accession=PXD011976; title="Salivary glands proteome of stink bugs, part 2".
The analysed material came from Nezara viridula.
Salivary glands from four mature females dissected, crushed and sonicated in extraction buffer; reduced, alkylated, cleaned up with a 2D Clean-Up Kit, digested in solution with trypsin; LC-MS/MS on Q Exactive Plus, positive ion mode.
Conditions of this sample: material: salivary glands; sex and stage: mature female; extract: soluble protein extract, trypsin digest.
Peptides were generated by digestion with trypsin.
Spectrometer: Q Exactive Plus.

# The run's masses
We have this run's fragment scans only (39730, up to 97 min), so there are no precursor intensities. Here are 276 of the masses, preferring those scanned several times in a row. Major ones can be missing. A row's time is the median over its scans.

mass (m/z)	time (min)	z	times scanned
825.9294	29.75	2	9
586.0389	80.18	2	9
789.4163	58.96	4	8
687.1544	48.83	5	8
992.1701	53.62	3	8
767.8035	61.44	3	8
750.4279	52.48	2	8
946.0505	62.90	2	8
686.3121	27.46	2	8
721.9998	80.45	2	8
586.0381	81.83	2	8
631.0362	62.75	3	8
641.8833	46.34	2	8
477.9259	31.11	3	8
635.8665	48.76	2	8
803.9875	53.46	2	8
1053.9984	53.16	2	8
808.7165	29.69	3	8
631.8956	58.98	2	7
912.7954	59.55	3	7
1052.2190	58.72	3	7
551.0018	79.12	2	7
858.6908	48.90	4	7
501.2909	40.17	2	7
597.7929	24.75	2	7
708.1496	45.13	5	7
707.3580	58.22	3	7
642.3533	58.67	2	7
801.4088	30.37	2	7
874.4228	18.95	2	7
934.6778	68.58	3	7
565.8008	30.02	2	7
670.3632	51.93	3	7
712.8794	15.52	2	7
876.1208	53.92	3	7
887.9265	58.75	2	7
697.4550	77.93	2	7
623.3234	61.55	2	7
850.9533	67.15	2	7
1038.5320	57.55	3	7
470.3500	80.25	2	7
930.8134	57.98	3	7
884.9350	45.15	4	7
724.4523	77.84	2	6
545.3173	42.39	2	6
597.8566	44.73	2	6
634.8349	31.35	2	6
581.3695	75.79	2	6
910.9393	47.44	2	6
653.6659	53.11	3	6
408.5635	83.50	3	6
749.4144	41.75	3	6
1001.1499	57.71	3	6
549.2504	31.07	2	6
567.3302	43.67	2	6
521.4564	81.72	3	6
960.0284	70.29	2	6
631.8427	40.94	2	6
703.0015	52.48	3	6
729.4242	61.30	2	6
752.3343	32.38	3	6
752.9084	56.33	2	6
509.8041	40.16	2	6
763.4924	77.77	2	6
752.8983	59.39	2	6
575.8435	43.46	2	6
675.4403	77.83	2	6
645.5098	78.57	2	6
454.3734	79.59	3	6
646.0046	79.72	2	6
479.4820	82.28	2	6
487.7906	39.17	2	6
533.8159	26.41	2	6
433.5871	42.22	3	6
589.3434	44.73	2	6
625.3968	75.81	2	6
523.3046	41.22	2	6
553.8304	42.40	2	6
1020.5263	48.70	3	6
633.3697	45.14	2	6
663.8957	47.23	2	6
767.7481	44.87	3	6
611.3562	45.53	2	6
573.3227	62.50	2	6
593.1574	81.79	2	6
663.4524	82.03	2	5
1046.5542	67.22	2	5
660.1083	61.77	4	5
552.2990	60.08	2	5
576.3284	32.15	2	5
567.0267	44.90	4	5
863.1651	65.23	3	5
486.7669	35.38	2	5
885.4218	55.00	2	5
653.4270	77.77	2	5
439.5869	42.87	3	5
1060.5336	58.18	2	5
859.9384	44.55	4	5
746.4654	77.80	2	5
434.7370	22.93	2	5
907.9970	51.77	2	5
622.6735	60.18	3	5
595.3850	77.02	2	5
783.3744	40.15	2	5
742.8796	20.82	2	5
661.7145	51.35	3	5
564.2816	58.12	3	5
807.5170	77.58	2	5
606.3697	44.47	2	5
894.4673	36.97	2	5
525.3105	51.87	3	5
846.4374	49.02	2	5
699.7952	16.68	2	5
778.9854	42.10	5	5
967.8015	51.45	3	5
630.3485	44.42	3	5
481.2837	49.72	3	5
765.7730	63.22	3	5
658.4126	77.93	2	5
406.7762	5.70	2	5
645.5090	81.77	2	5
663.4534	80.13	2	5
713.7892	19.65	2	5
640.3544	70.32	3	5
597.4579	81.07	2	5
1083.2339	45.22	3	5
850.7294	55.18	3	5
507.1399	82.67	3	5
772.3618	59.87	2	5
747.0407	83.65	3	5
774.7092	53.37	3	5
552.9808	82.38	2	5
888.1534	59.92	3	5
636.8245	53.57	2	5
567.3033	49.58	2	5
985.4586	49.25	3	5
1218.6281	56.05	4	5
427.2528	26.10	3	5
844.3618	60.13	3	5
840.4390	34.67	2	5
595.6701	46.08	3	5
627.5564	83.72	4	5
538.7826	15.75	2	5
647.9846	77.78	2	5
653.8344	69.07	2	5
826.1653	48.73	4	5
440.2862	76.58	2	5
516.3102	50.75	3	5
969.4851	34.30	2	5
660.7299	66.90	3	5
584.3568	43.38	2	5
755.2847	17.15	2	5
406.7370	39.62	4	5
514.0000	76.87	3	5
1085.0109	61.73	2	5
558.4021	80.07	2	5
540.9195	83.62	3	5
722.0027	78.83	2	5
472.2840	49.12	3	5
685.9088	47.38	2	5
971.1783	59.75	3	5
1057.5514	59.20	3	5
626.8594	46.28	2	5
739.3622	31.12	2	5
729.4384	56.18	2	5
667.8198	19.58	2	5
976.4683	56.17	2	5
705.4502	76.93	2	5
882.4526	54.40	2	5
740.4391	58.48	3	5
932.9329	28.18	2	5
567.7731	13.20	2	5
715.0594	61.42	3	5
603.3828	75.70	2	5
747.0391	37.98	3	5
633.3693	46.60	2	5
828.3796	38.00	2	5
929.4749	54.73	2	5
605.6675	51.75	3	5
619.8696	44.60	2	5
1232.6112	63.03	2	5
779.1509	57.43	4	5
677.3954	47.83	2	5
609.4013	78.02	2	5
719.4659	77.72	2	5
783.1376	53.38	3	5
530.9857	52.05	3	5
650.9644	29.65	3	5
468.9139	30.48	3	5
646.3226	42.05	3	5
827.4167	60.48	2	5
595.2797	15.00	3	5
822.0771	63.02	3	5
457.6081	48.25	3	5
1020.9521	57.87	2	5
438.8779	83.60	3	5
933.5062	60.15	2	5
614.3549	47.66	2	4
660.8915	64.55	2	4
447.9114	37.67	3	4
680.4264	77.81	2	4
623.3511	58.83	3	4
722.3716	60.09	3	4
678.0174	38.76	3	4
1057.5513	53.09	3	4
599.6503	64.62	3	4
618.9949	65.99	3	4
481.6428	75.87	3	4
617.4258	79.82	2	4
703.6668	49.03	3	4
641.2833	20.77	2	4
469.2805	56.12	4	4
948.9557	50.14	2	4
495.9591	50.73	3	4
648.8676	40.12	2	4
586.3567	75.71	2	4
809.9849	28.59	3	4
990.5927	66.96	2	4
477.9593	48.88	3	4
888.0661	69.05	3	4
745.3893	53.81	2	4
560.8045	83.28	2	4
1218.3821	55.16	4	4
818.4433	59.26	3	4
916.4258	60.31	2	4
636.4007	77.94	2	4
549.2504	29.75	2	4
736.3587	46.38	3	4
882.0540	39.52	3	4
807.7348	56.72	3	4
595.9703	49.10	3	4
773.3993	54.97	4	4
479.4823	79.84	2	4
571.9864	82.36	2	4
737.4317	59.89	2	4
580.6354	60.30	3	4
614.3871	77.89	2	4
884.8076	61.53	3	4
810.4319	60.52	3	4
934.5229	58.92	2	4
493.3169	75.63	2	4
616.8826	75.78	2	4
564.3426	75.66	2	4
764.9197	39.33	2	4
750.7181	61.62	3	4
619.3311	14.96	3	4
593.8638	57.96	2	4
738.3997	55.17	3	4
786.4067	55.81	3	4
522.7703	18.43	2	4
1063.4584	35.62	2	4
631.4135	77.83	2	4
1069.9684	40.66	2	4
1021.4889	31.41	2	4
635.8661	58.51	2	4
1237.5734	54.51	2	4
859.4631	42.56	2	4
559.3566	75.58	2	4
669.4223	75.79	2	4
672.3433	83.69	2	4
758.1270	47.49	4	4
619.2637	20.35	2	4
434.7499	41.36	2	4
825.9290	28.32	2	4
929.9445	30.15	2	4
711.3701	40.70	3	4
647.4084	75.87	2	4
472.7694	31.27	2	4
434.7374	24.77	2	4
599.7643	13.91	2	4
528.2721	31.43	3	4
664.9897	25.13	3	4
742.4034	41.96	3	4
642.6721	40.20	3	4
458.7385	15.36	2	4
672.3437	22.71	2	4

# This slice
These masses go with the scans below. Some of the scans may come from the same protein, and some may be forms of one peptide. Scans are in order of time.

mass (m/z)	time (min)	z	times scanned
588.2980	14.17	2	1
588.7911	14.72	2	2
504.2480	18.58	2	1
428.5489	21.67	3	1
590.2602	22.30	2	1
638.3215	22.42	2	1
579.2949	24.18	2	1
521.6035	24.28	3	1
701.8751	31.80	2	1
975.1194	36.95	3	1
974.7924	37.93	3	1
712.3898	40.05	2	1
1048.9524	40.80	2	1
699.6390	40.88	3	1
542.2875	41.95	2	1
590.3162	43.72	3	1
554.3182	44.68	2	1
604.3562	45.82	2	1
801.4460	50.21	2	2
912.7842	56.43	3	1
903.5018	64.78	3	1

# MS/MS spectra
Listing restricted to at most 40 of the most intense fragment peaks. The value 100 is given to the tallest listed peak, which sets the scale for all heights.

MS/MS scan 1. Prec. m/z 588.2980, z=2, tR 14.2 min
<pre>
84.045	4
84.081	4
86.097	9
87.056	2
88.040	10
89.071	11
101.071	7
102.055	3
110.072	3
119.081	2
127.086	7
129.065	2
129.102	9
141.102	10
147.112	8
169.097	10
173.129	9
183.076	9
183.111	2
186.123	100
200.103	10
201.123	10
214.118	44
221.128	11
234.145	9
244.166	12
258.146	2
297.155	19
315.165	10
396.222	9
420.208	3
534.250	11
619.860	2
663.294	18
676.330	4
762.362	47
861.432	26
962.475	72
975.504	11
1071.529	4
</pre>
Marked peaks: y1 +K = 147.112, y2 +S = 234.145, y4 +GE = 420.208, y5 +N = 534.250, y6 +E = 663.294, y7 +V = 762.362, y8 +V = 861.432, y9 +T = 962.475, b2 +NV = 214.118, b3 +T = 315.165, y1-18 = 129.102, b3-18 = 297.155, b4-18 = 396.222, a1 = 87.056, a2 = 186.123, int. VT-28 = 173.129, int. VT-18 = 183.111, int. VT = 201.123, immonium E-18 = 84.045, immonium K-17 = 84.081, immonium E = 102.055
Peptide: NVTVVENGESK
Confidence: 0.99
Close rivals: nothing close
Source protein: Uncharacterized protein (NEZAVI_LOCUS5297, A0A9P0H4W3)

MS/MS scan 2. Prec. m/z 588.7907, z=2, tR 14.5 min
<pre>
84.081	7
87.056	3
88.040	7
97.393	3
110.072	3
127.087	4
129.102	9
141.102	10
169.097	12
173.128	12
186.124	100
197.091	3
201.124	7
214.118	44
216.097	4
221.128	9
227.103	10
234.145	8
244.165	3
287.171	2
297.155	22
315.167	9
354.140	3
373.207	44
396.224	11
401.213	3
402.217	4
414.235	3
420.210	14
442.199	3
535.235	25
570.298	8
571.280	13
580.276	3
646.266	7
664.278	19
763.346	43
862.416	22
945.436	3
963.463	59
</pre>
Relative to scan 1, this peptide measures about 0.99 Da heavier. Shared peaks include scan 1's b2, b3, y2 and y4. Moved by the same mass: scan 1's y5 to 535.235, y6 to 664.278, y7 to 763.346, y8 to 862.416, y9 to 963.463.
Marked peaks: y2 +SK = 234.145, y4 +GE = 420.210, y5 +N(deam) = 535.235, y6 +E = 664.278, y7 +V = 763.346, y8 +V = 862.416, y9 +T = 963.463, b2 +NV = 214.118, b3 +T = 315.167, b4 +V = 414.235, y1-18 = 129.102, y6-18 = 646.266, b2-17 = 197.091, b3-18 = 297.155, b4-18 = 396.224, a1 = 87.056, a2 = 186.124, a3 = 287.171, precursor-17(2+) = 580.276, int. VT-28 = 173.128, int. VT = 201.124, immonium K-17 = 84.081
Peptide: NVTVVEN(deam)GESK
Confidence: 0.99
Close rivals: nothing close
Source protein: Uncharacterized protein (NEZAVI_LOCUS5297, A0A9P0H4W3)

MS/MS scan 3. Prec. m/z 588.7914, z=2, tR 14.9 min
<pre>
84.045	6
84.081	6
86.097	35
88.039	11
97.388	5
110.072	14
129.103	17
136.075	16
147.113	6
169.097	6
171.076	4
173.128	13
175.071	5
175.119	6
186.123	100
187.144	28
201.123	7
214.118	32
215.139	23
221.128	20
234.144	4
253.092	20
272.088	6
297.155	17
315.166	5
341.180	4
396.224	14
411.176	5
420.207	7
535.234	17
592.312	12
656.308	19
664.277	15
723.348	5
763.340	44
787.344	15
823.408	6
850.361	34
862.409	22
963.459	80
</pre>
Same precursor as scan 2 and at about the same time. Shared peaks include that scan's b3, y2, y4, y5, y6, y7, y8 and y9.
Marked peaks: y1 +K = 147.113, y2 +S = 234.144, y4 +GE = 420.207, y5 +N(deam) = 535.234, y6 +E = 664.277, y7 +V = 763.340, y8 +V = 862.409, y9 +T = 963.459, b2 +NV = 214.118, b3 +T = 315.166, y1-18 = 129.103, b3-18 = 297.155, b4-18 = 396.224, a2 = 186.123, int. VT-28 = 173.128, int. VT = 201.123, immonium E-18 = 84.045, immonium K-17 = 84.081
Peptide: NVTVVEN(deam)GESK
Confidence: 0.99
Close rivals: nothing close
Source protein: Uncharacterized protein (NEZAVI_LOCUS5297, A0A9P0H4W3)

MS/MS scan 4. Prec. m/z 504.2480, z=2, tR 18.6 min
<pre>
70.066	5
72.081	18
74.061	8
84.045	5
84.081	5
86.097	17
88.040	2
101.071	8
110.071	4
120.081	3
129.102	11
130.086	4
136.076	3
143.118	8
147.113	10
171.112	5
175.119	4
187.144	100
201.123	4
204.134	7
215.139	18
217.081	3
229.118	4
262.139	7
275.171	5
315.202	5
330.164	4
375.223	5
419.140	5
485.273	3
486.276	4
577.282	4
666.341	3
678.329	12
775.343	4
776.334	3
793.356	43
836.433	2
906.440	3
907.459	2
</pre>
Marked peaks: y1 +K = 147.113, y2 +D = 262.139, y3 +L = 375.223, y5 +SD = 577.282, y6 +T = 678.329, y7 +D = 793.356, y8 +L = 906.440, b2 +TL = 215.139, b3 +D = 330.164, y1-18 = 129.102, y1-17 = 130.086, y7-18 = 775.343, y7-17 = 776.334, a1 = 74.061, a2 = 187.144, int. LD-28 = 201.123, int. DT = 217.081, int. LD = 229.118, int. DTSD = 419.140, immonium K-17 = 84.081, immonium L/I = 86.097, immonium D = 88.040
Peptide: TLDTSDLDK
Confidence: 0.99
Close rivals: nothing close
Source protein: Uncharacterized protein (NEZAVI_LOCUS5297, A0A9P0H4W3)

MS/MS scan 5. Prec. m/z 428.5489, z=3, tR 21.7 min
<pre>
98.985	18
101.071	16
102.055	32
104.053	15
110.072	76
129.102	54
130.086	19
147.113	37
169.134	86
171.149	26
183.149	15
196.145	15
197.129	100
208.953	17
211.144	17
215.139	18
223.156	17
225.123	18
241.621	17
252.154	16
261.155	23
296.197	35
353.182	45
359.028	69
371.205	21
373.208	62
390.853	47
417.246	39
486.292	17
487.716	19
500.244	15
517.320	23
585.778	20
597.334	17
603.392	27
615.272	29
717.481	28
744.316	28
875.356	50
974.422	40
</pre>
Marked peaks: y1 +K = 147.113, y3 +SH = 371.205, y4 +E = 500.244, y5 +D = 615.272, y6 +E = 744.316, y7 +M = 875.356, y8 +V = 974.422, y8(2+) = 487.716, y10(2+) +PV = 585.778, y10(3+) = 390.853, b2 +LP = 211.144, y1-18 = 129.102, y1-17 = 130.086, y4-18(2+) = 241.621, a2 = 183.149, int. PVV = 296.197, immonium E = 102.055, immonium M = 104.053, immonium H = 110.072
Peptide: LPVVMEDESHK
Confidence: 0.99
Close rivals: nothing close
Source protein: Uncharacterized protein (NEZAVI_LOCUS5297, A0A9P0H4W3)

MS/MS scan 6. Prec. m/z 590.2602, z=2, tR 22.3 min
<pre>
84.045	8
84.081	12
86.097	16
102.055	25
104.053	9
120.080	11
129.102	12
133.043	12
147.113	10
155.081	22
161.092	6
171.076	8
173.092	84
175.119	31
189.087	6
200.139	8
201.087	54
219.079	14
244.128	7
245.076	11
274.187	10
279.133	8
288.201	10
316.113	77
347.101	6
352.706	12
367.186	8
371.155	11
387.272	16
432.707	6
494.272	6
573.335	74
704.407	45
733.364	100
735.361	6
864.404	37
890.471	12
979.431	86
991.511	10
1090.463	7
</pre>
Marked peaks: y1 +R = 175.119, y2 +V = 274.187, y3 +L = 387.272, y5 +GE = 573.335, y6 +C(cam) = 733.364, y6(2+) = 367.186, y7 +M = 864.404, y7(2+) = 432.707, y8 +D = 979.431, b2 +AE = 201.087, b3 +D = 316.113, y9-18 = 1090.463, a2 = 173.092, int. ED = 245.076, int. C(cam)GE = 347.101, immonium E-18 = 84.045, immonium L/I = 86.097, immonium E = 102.055, immonium M = 104.053, immonium C(cam) = 133.043
Peptide: AEDMC(cam)GELVR
Confidence: 0.99
Close rivals: nothing close
Source protein: Uncharacterized protein (NEZAVI_LOCUS5297, A0A9P0H4W3)

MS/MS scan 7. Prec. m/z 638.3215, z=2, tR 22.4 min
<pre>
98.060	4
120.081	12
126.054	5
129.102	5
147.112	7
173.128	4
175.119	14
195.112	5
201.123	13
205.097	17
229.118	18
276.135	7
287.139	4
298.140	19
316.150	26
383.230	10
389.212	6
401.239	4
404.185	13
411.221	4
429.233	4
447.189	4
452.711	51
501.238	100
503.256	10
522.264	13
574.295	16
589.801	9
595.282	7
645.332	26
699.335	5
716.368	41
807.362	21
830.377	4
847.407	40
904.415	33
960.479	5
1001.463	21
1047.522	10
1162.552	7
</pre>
Marked peaks: y1 +K = 147.112, y3 +NQ = 389.212, y4 +N = 503.256, y5 +A = 574.295, y6 +A = 645.332, y7 +A = 716.368, y8 +M = 847.407, y10 +SL = 1047.522, y11 +D = 1162.552, b2 +ID = 229.118, b3 +S = 316.150, b4 +L = 429.233, b10 = 1001.463, y1-18 = 129.102, y7-17 = 699.335, y8-17 = 830.377, b3-18 = 298.140, b4-18 = 411.221, a2 = 201.123, a4 = 401.239, int. DSLM = 447.189
Peptide: IDSLMAAANNQK
Confidence: 0.99
Close rivals: nothing close
Source protein: Uncharacterized protein (NEZAVI_LOCUS5297, A0A9P0H4W3)
Likely co-fragmented peptide: FGAPPPDEAYGR (2+), giving y1 = 175.119, b2 = 205.097, b3 = 276.135, y5 = 595.282, y7 = 807.362, y8 = 904.415

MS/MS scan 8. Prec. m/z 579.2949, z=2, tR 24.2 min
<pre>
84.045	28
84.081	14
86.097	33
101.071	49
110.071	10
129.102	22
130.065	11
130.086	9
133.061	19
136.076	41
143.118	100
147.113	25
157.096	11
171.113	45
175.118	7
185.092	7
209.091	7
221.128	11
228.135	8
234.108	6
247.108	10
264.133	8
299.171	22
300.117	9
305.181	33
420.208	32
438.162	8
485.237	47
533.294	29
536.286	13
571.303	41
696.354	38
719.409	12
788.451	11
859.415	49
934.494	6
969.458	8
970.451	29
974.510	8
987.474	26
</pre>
Marked peaks: y1 +K = 147.113, y3 +GT = 305.181, y4 +D = 420.208, y5 +L = 533.294, y6 +Y = 696.354, y7 +Y = 859.415, y8 +Q = 987.474, b2 +AV = 171.113, b3 +Q = 299.171, y1-18 = 129.102, y1-17 = 130.086, y8-18 = 969.458, y8-17 = 970.451, y8-18(2+) = 485.237, a2 = 143.118, int. VQ = 228.135, immonium Q-17 = 84.045, immonium K-17 = 84.081, immonium L/I = 86.097, immonium Q = 101.071, immonium Y = 136.076
Peptide: AVQYYLDGTK
Confidence: 0.99
Close rivals: nothing close
Source protein: Uncharacterized protein (NEZAVI_LOCUS5297, A0A9P0H4W3)

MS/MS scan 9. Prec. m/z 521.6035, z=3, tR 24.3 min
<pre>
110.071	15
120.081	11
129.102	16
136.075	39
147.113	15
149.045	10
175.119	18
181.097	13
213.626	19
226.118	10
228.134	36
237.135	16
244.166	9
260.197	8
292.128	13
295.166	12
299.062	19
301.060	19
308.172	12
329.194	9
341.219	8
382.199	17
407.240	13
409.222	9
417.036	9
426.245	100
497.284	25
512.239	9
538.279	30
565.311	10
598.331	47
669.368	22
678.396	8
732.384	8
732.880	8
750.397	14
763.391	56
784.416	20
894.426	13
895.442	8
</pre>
Marked peaks: y1 +R = 175.119, y3 +PG = 329.194, y4 +P = 426.245, y4(2+) = 213.626, y5 +A = 497.284, y6 +T = 598.331, y7 +A = 669.368, b2 +VH = 237.135, b3 +A = 308.172, b4 +V = 407.240, b5 +M = 538.279, b8 +PAG = 763.391, b8(2+) = 382.199, b9 +M = 894.426, y4-17 = 409.222, int. PAG = 226.118, immonium H = 110.071
Peptide: VHAVMPAGMATAPPGR
Confidence: 0.99
Close rivals: nothing close
Source protein: Uncharacterized protein (NEZAVI_LOCUS5297, A0A9P0H4W3)

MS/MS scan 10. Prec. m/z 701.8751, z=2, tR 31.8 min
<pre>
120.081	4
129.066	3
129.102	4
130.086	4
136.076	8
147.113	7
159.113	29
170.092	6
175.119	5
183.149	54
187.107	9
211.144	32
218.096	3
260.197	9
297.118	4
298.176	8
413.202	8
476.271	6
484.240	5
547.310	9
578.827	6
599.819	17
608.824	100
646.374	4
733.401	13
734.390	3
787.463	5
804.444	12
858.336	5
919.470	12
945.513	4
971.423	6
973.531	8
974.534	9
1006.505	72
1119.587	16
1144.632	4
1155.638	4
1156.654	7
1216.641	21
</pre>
Marked peaks: y1 +K = 147.113, y2 +L = 260.197, y4 +SE = 476.271, y5 +A = 547.310, y6 +V = 646.374, y7 +S = 733.401, y8 +A = 804.444, y9 +D = 919.470, y10 +S = 1006.505, y11 +L = 1119.587, y12 +P = 1216.641, y12(2+) = 608.824, b2 +SV = 187.107, y1-18 = 129.102, y1-17 = 130.086, y12-18(2+) = 599.819, a2 = 159.113, int. PL-28 = 183.149, int. PL = 211.144, int. PLS = 298.176, int. PLSD = 413.202, int. PLSDA = 484.240
Peptide: SVPLSDASVASELK
Confidence: 0.99
Close rivals: nothing close
Source protein: Uncharacterized protein (NEZAVI_LOCUS5297, A0A9P0H4W3)

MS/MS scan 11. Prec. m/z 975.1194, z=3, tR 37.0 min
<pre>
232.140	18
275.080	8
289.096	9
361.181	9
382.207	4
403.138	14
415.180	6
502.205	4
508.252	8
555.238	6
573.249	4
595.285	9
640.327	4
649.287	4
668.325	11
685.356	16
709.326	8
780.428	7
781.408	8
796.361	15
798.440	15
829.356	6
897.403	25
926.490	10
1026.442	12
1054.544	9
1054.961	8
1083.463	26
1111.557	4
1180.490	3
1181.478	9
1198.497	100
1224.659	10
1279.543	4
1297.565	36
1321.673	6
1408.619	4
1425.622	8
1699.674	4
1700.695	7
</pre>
Marked peaks: y2 +GR = 232.140, y3 +E = 361.181, y4 +F = 508.252, y5 +S = 595.285, y6 +N = 709.326, y7 +S = 796.361, y8 +T = 897.403, y9 +E = 1026.442, y10 +G = 1083.463, y11 +N(deam) = 1198.497, y12 +V = 1297.565, y12(2+) = 649.287, y13 +Q = 1425.622, y15 +NC(cam) = 1699.674, b7 = 685.356, b8 +I = 798.440, b9 +Q = 926.490, b10 +Q = 1054.544, b11 +G = 1111.557, b12 +I = 1224.659, y11-18 = 1180.490, y11-17 = 1181.478, y12-18 = 1279.543, y13-17 = 1408.619, y19-17(2+) = 1054.961, b6-17 = 555.238, b7-17 = 668.325, b8-18 = 780.428, b8-17 = 781.408, b13-17 = 1321.673, int. NC(cam) = 275.080, int. C(cam)Q = 289.096, int. NC(cam)Q = 403.138, int. NC(cam)QV = 502.205
Peptide: VGEATNLIQQGINC(cam)QVN(deam)GETSNSFEGR
Confidence: 0.99
Close rivals: nothing close
Source protein: Uncharacterized protein (NEZAVI_LOCUS5297, A0A9P0H4W3)

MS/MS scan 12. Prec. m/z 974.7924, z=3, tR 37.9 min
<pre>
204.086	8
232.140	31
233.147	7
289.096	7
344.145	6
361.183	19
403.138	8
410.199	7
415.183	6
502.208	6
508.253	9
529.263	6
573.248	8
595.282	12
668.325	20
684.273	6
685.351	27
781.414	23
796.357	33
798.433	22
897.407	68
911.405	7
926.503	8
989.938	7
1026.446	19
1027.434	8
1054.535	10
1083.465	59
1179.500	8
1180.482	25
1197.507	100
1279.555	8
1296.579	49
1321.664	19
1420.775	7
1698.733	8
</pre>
Compared with scan 11, the neutral mass is about 0.98 Da lighter. Shared peaks include that scan's y2, y3, y4, y5, y7, y8, y9 and y10. Shifted by that mass: scan 11's y11 to 1197.507, y12 to 1296.579.
Marked peaks: y2 +GR = 232.140, y3 +E = 361.183, y4 +F = 508.253, y5 +S = 595.282, y7 +SN = 796.357, y8 +T = 897.407, y9 +E = 1026.446, y10 +G = 1083.465, y11 +N = 1197.507, y12 +V = 1296.579, b7 = 685.351, b8 +I = 798.433, y11-18 = 1179.500, y11-17 = 1180.482, y12-17 = 1279.555, y18-18(2+) = 989.938, b7-17 = 668.325, b8-17 = 781.414, b13-17 = 1321.664, int. C(cam)Q = 289.096, int. NC(cam)Q = 403.138, int. NC(cam)QV = 502.208
Peptide: VGEATNLIQQGINC(cam)QVNGETSNSFEGR
Confidence: 0.99
Close rivals: nothing close
Source protein: Uncharacterized protein (NEZAVI_LOCUS5297, A0A9P0H4W3)

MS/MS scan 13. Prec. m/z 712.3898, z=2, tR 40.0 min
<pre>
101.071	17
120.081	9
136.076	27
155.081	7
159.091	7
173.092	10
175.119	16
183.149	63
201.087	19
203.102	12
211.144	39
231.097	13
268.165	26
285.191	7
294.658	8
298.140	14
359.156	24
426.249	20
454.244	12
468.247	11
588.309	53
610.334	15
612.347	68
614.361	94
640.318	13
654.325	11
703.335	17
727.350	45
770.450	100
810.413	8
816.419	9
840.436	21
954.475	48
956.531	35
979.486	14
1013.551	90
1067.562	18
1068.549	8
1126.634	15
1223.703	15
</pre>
Marked peaks: y1 +R = 175.119, y5 = 614.361, y7 +GV = 770.450, y8 +W = 956.531, y9 +G = 1013.551, y10 +L = 1126.634, y11(2+) +P = 612.347, b2 +AE = 201.087, b3 +P = 298.140, b5 +LG = 468.247, b6 +W = 654.325, b8 +GV = 810.413, a2 = 173.092, int. PL-28 = 183.149, int. PL = 211.144, int. PLG = 268.165, int. PLGW = 454.244, int. PLGWGV = 610.334, immonium Q = 101.071, immonium W = 159.091
Peptide: AEPLGWGVPTIQR
Confidence: 0.99
Close rivals: nothing close
Source protein: Uncharacterized protein (NEZAVI_LOCUS5297, A0A9P0H4W3)
Likely co-fragmented peptide: TEQINISGNFFR (2+), giving b2 = 231.097, b3 = 359.156, y5 = 640.318, y6 = 727.350, y7 = 840.436, y8 = 954.475, y9 = 1067.562

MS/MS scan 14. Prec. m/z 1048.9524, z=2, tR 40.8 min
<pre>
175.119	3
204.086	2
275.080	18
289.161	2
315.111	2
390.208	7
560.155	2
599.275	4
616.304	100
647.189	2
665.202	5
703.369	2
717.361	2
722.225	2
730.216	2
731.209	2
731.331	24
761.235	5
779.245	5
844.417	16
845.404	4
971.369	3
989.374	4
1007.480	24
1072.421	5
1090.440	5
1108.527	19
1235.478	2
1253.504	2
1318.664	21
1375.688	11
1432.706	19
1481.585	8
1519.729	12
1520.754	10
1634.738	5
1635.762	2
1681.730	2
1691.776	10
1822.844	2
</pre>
Marked peaks: y1 +R = 175.119, y2 +N = 289.161, y3 +T = 390.208, y5 +PE = 616.304, y6 +D = 731.331, y7 +L = 844.417, y8 +Y = 1007.480, y9 +T = 1108.527, b11 = 989.374, b12 +T = 1090.440, b13 +Y = 1253.504, b15 +LD = 1481.585, y5-17 = 599.275, b11-18 = 971.369, b12-18 = 1072.421, b13-18 = 1235.478
Peptide: GAC(cam)MGDSGGPVTYLDPETNR
Confidence: 0.90
Close rivals: nothing close
Source protein: Peptidase S1 domain-containing protein (NEZAVI_LOCUS11551, A0A9P0MSC8)

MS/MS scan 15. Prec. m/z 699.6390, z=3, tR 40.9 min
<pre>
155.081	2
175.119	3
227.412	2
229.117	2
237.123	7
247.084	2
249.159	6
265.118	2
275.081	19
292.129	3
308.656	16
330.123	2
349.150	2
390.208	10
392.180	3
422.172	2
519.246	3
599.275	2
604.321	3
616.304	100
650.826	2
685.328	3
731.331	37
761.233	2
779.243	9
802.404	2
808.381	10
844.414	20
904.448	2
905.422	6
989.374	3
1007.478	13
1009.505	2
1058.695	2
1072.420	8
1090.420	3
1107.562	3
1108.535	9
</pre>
Same neutral mass as scan 14, at another charge and at about the same time. The peaks in common include that scan's b12, y1, y3, y5, y6, y7, y8 and y9.
Marked peaks: y1 +R = 175.119, y3 +TN = 390.208, y4 +E = 519.246, y5 +P = 616.304, y5(2+) = 308.656, y6 +D = 731.331, y7 +L = 844.414, y8 +Y = 1007.478, y9 +T = 1108.535, b11 = 989.374, b12 +T = 1090.420, y5-17 = 599.275, b12-18 = 1072.420, int. GP = 155.081, int. LD = 229.117, int. TY-28 = 237.123, int. TY = 265.118, int. YLD = 392.180
Peptide: GAC(cam)MGDSGGPVTYLDPETNR
Confidence: 0.90
Close rivals: nothing close
Source protein: Peptidase S1 domain-containing protein (NEZAVI_LOCUS11551, A0A9P0MSC8)

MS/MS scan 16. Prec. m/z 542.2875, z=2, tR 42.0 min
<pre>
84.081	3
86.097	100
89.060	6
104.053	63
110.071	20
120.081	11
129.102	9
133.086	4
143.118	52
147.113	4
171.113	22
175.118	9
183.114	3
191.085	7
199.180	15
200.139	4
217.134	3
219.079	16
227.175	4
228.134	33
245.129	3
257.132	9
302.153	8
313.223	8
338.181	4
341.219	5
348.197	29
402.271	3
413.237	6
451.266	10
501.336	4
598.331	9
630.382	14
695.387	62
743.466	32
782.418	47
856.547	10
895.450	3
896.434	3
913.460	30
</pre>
Marked peaks: y1 +R = 175.118, y2 +Y = 338.181, y3 +I = 451.266, y4 +F = 598.331, y5 +P = 695.387, y5(2+) = 348.197, y6 +S = 782.418, y7 +M = 913.460, b2 +GL = 171.113, b3 +M = 302.153, y7-18 = 895.450, y7-17 = 896.434, a2 = 143.118, int. MS-28 = 191.085, int. PF-28 = 217.134, int. MS = 219.079, int. PF = 245.129, immonium L/I = 86.097, immonium M = 104.053, immonium F = 120.081
Peptide: GLMSPFIYR
Confidence: 0.99
Close rivals: nothing close
Source protein: Uncharacterized protein (NEZAVI_LOCUS5297, A0A9P0H4W3)

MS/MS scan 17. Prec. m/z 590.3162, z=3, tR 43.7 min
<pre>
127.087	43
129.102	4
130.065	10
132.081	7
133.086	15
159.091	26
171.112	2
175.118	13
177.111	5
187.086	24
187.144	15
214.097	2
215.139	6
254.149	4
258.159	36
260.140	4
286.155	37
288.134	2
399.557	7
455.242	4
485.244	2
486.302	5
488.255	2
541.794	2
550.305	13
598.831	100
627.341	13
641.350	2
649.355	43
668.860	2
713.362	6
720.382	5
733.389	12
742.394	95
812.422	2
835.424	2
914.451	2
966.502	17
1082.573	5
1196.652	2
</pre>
Marked peaks: y1 +R = 175.118, y4 +PTL = 486.302, y9(2+) = 550.305, y10 +P = 1196.652, y10(2+) = 598.831, y11(2+) +T = 649.355, y12(2+) +W = 742.394, b2 +VW = 286.155, y9-17 = 1082.573, y9-17(2+) = 541.794, y12-18(2+) = 733.389, a2 = 258.159, int. TL-28 = 187.144, int. TL = 215.139, int. WT-28 = 260.140, int. WT = 288.134, immonium W = 159.091
Peptide: VWWTPPSC(cam)LRPTLR
Confidence: 0.99
Close rivals: nothing close
Source protein: Uncharacterized protein (NEZAVI_LOCUS5297, A0A9P0H4W3)

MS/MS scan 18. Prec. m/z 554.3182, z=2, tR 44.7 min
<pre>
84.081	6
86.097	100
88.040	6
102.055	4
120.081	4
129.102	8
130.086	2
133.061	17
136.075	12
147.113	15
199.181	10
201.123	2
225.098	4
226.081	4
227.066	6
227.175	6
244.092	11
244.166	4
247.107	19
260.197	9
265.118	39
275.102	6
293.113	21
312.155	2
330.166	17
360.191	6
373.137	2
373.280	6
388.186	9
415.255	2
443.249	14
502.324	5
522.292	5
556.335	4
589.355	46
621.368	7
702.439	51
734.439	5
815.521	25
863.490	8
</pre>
Marked peaks: y1 +K = 147.113, y2 +I = 260.197, y3 +L = 373.280, y4 +E = 502.324, y5 +S = 589.355, y6 +I = 702.439, y7 +I = 815.521, b2 +EY = 293.113, y1-18 = 129.102, y1-17 = 130.086, b2-18 = 275.102, b3-18 = 388.186, a1 = 102.055, a2 = 265.118, int. II-28 = 199.181, int. IS = 201.123, int. II = 227.175, int. ISE-18 = 312.155, int. ISE = 330.166, int. IISE = 443.249, immonium K-17 = 84.081, immonium L/I = 86.097, immonium Y = 136.075
Peptide: EYIISELIK
Confidence: 0.99
Close rivals: nothing close
Source protein: Uncharacterized protein (NEZAVI_LOCUS5297, A0A9P0H4W3)
Likely co-fragmented peptide: DQELVDLFK (2+), giving b2 = 244.092, b3 = 373.137, y4 = 522.292, y6 = 734.439, y7 = 863.490

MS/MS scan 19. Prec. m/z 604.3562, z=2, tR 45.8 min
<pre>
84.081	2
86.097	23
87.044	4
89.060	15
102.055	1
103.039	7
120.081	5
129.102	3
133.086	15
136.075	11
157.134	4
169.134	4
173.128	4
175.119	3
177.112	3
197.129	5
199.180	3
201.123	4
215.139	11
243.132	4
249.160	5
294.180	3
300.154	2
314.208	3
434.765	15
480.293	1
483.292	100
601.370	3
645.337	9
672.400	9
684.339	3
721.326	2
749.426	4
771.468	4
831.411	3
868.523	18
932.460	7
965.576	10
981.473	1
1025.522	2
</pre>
Marked peaks: y1 +R = 175.119, y5 = 601.370, y6 +A = 672.400, y7 +V = 771.468, y8 +P = 868.523, y8(2+) = 434.765, y9 +P = 965.576, y9(2+) = 483.292, b2 +EL = 243.132, a1 = 102.055, a2 = 215.139, int. PV-28 = 169.134, int. PV = 197.129, int. PPV = 294.180, immonium L/I = 86.097
Peptide: ELPPVAAEILR
Confidence: 0.99
Close rivals: nothing close
Source protein: Uncharacterized protein (NEZAVI_LOCUS5297, A0A9P0H4W3)

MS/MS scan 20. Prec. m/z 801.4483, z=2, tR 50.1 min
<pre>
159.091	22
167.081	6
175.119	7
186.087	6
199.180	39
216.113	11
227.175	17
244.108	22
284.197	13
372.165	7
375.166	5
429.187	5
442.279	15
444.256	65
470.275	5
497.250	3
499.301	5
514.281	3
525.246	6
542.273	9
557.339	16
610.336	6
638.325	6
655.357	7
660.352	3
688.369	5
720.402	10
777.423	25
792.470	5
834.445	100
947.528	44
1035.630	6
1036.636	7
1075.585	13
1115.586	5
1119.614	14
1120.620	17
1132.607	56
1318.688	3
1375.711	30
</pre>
Marked peaks: y1 +R = 175.119, y6 = 720.402, y7 +G = 777.423, y8 +G = 834.445, y9 +L = 947.528, y10 +Q = 1075.585, y11 +G = 1132.607, y12 +W = 1318.688, y13 +G = 1375.711, b2 +LI = 227.175, b3 +G = 284.197, b4 +W = 470.275, b6 +GQ = 655.357, y11-17 = 1115.586, b6-17 = 638.325, a2 = 199.180, a4 = 442.279, int. GQ = 186.087, int. GW-28 = 216.113, int. GW = 244.108, int. WGQ = 372.165, int. GWGQ = 429.187, immonium W = 159.091
Peptide: LIGWGQLGGFLPSTR
Confidence: 0.90
Close rivals: nothing close
Source protein: Peptidase S1 domain-containing protein (NEZAVI_LOCUS11551, A0A9P0MSC8)

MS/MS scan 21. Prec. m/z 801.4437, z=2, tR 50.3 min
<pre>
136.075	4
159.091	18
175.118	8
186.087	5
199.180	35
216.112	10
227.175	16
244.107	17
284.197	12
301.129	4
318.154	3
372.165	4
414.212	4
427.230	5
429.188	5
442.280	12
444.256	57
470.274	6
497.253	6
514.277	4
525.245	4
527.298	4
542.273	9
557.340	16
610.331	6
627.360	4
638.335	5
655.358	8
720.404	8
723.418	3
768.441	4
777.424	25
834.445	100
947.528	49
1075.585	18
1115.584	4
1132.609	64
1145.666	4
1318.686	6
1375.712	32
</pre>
The same precursor as scan 20 and at about the same time. The peaks in common include that scan's y6, y7, y8, y9, y10, y11, y12 and y13.
Marked peaks: y1 +R = 175.118, y6 = 720.404, y7 +G = 777.424, y8 +G = 834.445, y9 +L = 947.528, y10 +Q = 1075.585, y11 +G = 1132.609, y12 +W = 1318.686, y13 +G = 1375.712, b2 +LI = 227.175, b3 +G = 284.197, b4 +W = 470.274, b5 +G = 527.298, b6 +Q = 655.358, b7 +L = 768.441, y11-17 = 1115.584, b6-17 = 638.335, a2 = 199.180, a4 = 442.280, a6 = 627.360, int. GQ = 186.087, int. GW-28 = 216.112, int. GW = 244.107, int. GWG = 301.129, int. WGQ = 372.165, int. IGWG = 414.212, int. GWGQ = 429.188, immonium W = 159.091
Peptide: LIGWGQLGGFLPSTR
Confidence: 0.99
Close rivals: nothing close
Source protein: Peptidase S1 domain-containing protein (NEZAVI_LOCUS11551, A0A9P0MSC8)

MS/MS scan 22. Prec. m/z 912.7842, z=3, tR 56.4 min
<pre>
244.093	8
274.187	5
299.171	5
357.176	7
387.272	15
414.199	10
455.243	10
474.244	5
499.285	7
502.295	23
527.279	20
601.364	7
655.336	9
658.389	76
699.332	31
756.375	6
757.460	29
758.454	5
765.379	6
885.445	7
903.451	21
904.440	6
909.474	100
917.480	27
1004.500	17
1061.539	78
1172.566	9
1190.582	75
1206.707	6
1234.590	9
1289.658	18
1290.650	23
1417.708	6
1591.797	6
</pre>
Marked peaks: y2 +VR = 274.187, y3 +L = 387.272, y4 +D = 502.295, y5 +V = 601.364, y6 +G = 658.389, y7 +V = 757.460, y8 +C(cam) = 917.480, y9 +S = 1004.500, y10 +G = 1061.539, y11 +E = 1190.582, y12 +V = 1289.658, y13 +Q = 1417.708, y15 +SS = 1591.797, b3 +GIQ = 299.171, b4 +D = 414.199, b5 +L = 527.279, b6 +Q = 655.336, b7 +T = 756.375, b8 +F = 903.451, y11-18 = 1172.566, b8-18 = 885.445, a5 = 499.285, int. QD = 244.093, int. IQD = 357.176, y12 iso1 = 1290.650
Peptide: GIQDLQTFLESSQVEGSC(cam)VGVDLVR
Confidence: 0.99
Close rivals: nothing close
Source protein: Uncharacterized protein (NEZAVI_LOCUS5297, A0A9P0H4W3)

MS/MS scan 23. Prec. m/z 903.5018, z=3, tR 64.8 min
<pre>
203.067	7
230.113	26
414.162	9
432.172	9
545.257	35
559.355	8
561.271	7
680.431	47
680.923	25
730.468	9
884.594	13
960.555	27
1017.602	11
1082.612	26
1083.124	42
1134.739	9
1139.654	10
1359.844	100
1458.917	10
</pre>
Marked peaks: y5 = 559.355, y8 +LVL = 884.594, y10 +HL = 1134.739, y12 +PQ = 1359.844, y12(2+) = 680.431, y13 +V = 1458.917, y17(2+) = 960.555, y19(2+) +ML = 1082.612, b2 +SD = 203.067, b4 +TQ = 432.172, b5 +L = 545.257, b4-18 = 414.162, int. TQ = 230.113
Peptide: SDTQLMLNPSYVPQHLLVLATVLR
Confidence: 0.90
Close rivals: nothing close
Source protein: Uncharacterized protein (NEZAVI_LOCUS5297, A0A9P0H4W3)

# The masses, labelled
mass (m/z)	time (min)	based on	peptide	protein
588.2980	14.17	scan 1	NVTVVENGESK	Uncharacterized protein (A0A9P0H4W3)
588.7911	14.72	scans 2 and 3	NVTVVEN(deam)GESK	Uncharacterized protein (A0A9P0H4W3)
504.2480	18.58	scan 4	TLDTSDLDK	Uncharacterized protein (A0A9P0H4W3)
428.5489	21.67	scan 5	LPVVMEDESHK	Uncharacterized protein (A0A9P0H4W3)
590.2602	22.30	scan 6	AEDMC(cam)GELVR	Uncharacterized protein (A0A9P0H4W3)
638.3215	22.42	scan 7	IDSLMAAANNQK	Uncharacterized protein (A0A9P0H4W3)
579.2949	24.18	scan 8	AVQYYLDGTK	Uncharacterized protein (A0A9P0H4W3)
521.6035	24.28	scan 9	VHAVMPAGMATAPPGR	Uncharacterized protein (A0A9P0H4W3)
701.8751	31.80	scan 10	SVPLSDASVASELK	Uncharacterized protein (A0A9P0H4W3)
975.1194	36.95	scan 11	VGEATNLIQQGINC(cam)QVN(deam)GETSNSFEGR	Uncharacterized protein (A0A9P0H4W3)
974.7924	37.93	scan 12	VGEATNLIQQGINC(cam)QVNGETSNSFEGR	Uncharacterized protein (A0A9P0H4W3)
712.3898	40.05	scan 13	AEPLGWGVPTIQR	Uncharacterized protein (A0A9P0H4W3)
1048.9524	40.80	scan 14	GAC(cam)MGDSGGPVTYLDPETNR	Peptidase S1 domain-containing protein (A0A9P0MSC8)
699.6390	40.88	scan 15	GAC(cam)MGDSGGPVTYLDPETNR	Peptidase S1 domain-containing protein (A0A9P0MSC8)
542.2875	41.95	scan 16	GLMSPFIYR	Uncharacterized protein (A0A9P0H4W3)
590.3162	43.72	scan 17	VWWTPPSC(cam)LRPTLR	Uncharacterized protein (A0A9P0H4W3)
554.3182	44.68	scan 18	EYIISELIK	Uncharacterized protein (A0A9P0H4W3)
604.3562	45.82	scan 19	ELPPVAAEILR	Uncharacterized protein (A0A9P0H4W3)
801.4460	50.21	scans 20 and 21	LIGWGQLGGFLPSTR	Peptidase S1 domain-containing protein (A0A9P0MSC8)
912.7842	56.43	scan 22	GIQDLQTFLESSQVEGSC(cam)VGVDLVR	Uncharacterized protein (A0A9P0H4W3)
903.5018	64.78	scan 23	SDTQLMLNPSYVPQHLLVLATVLR	Uncharacterized protein (A0A9P0H4W3)

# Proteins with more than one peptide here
- Scans 1, 2, 3, 4, 5, 6, 7, 8, 9, 10, 11, 12, 13, 16, 17, 18, 19, 22 and 23: 16 peptides of Uncharacterized protein (NEZAVI_LOCUS5297, A0A9P0H4W3). These scans cover residues 2-26, 142-155, 221-229, 270-279, 287-295, 315-324, 436-447, 451-461, 470-478, 487-497, 563-575, 598-621, 767-782 and 892-943 of its 947 residues.
- Scans 14, 15, 20 and 21: 2 peptides of Peptidase S1 domain-containing protein (NEZAVI_LOCUS11551, A0A9P0MSC8). These scans cover residues 173-187 and 223-242 of its 301 residues.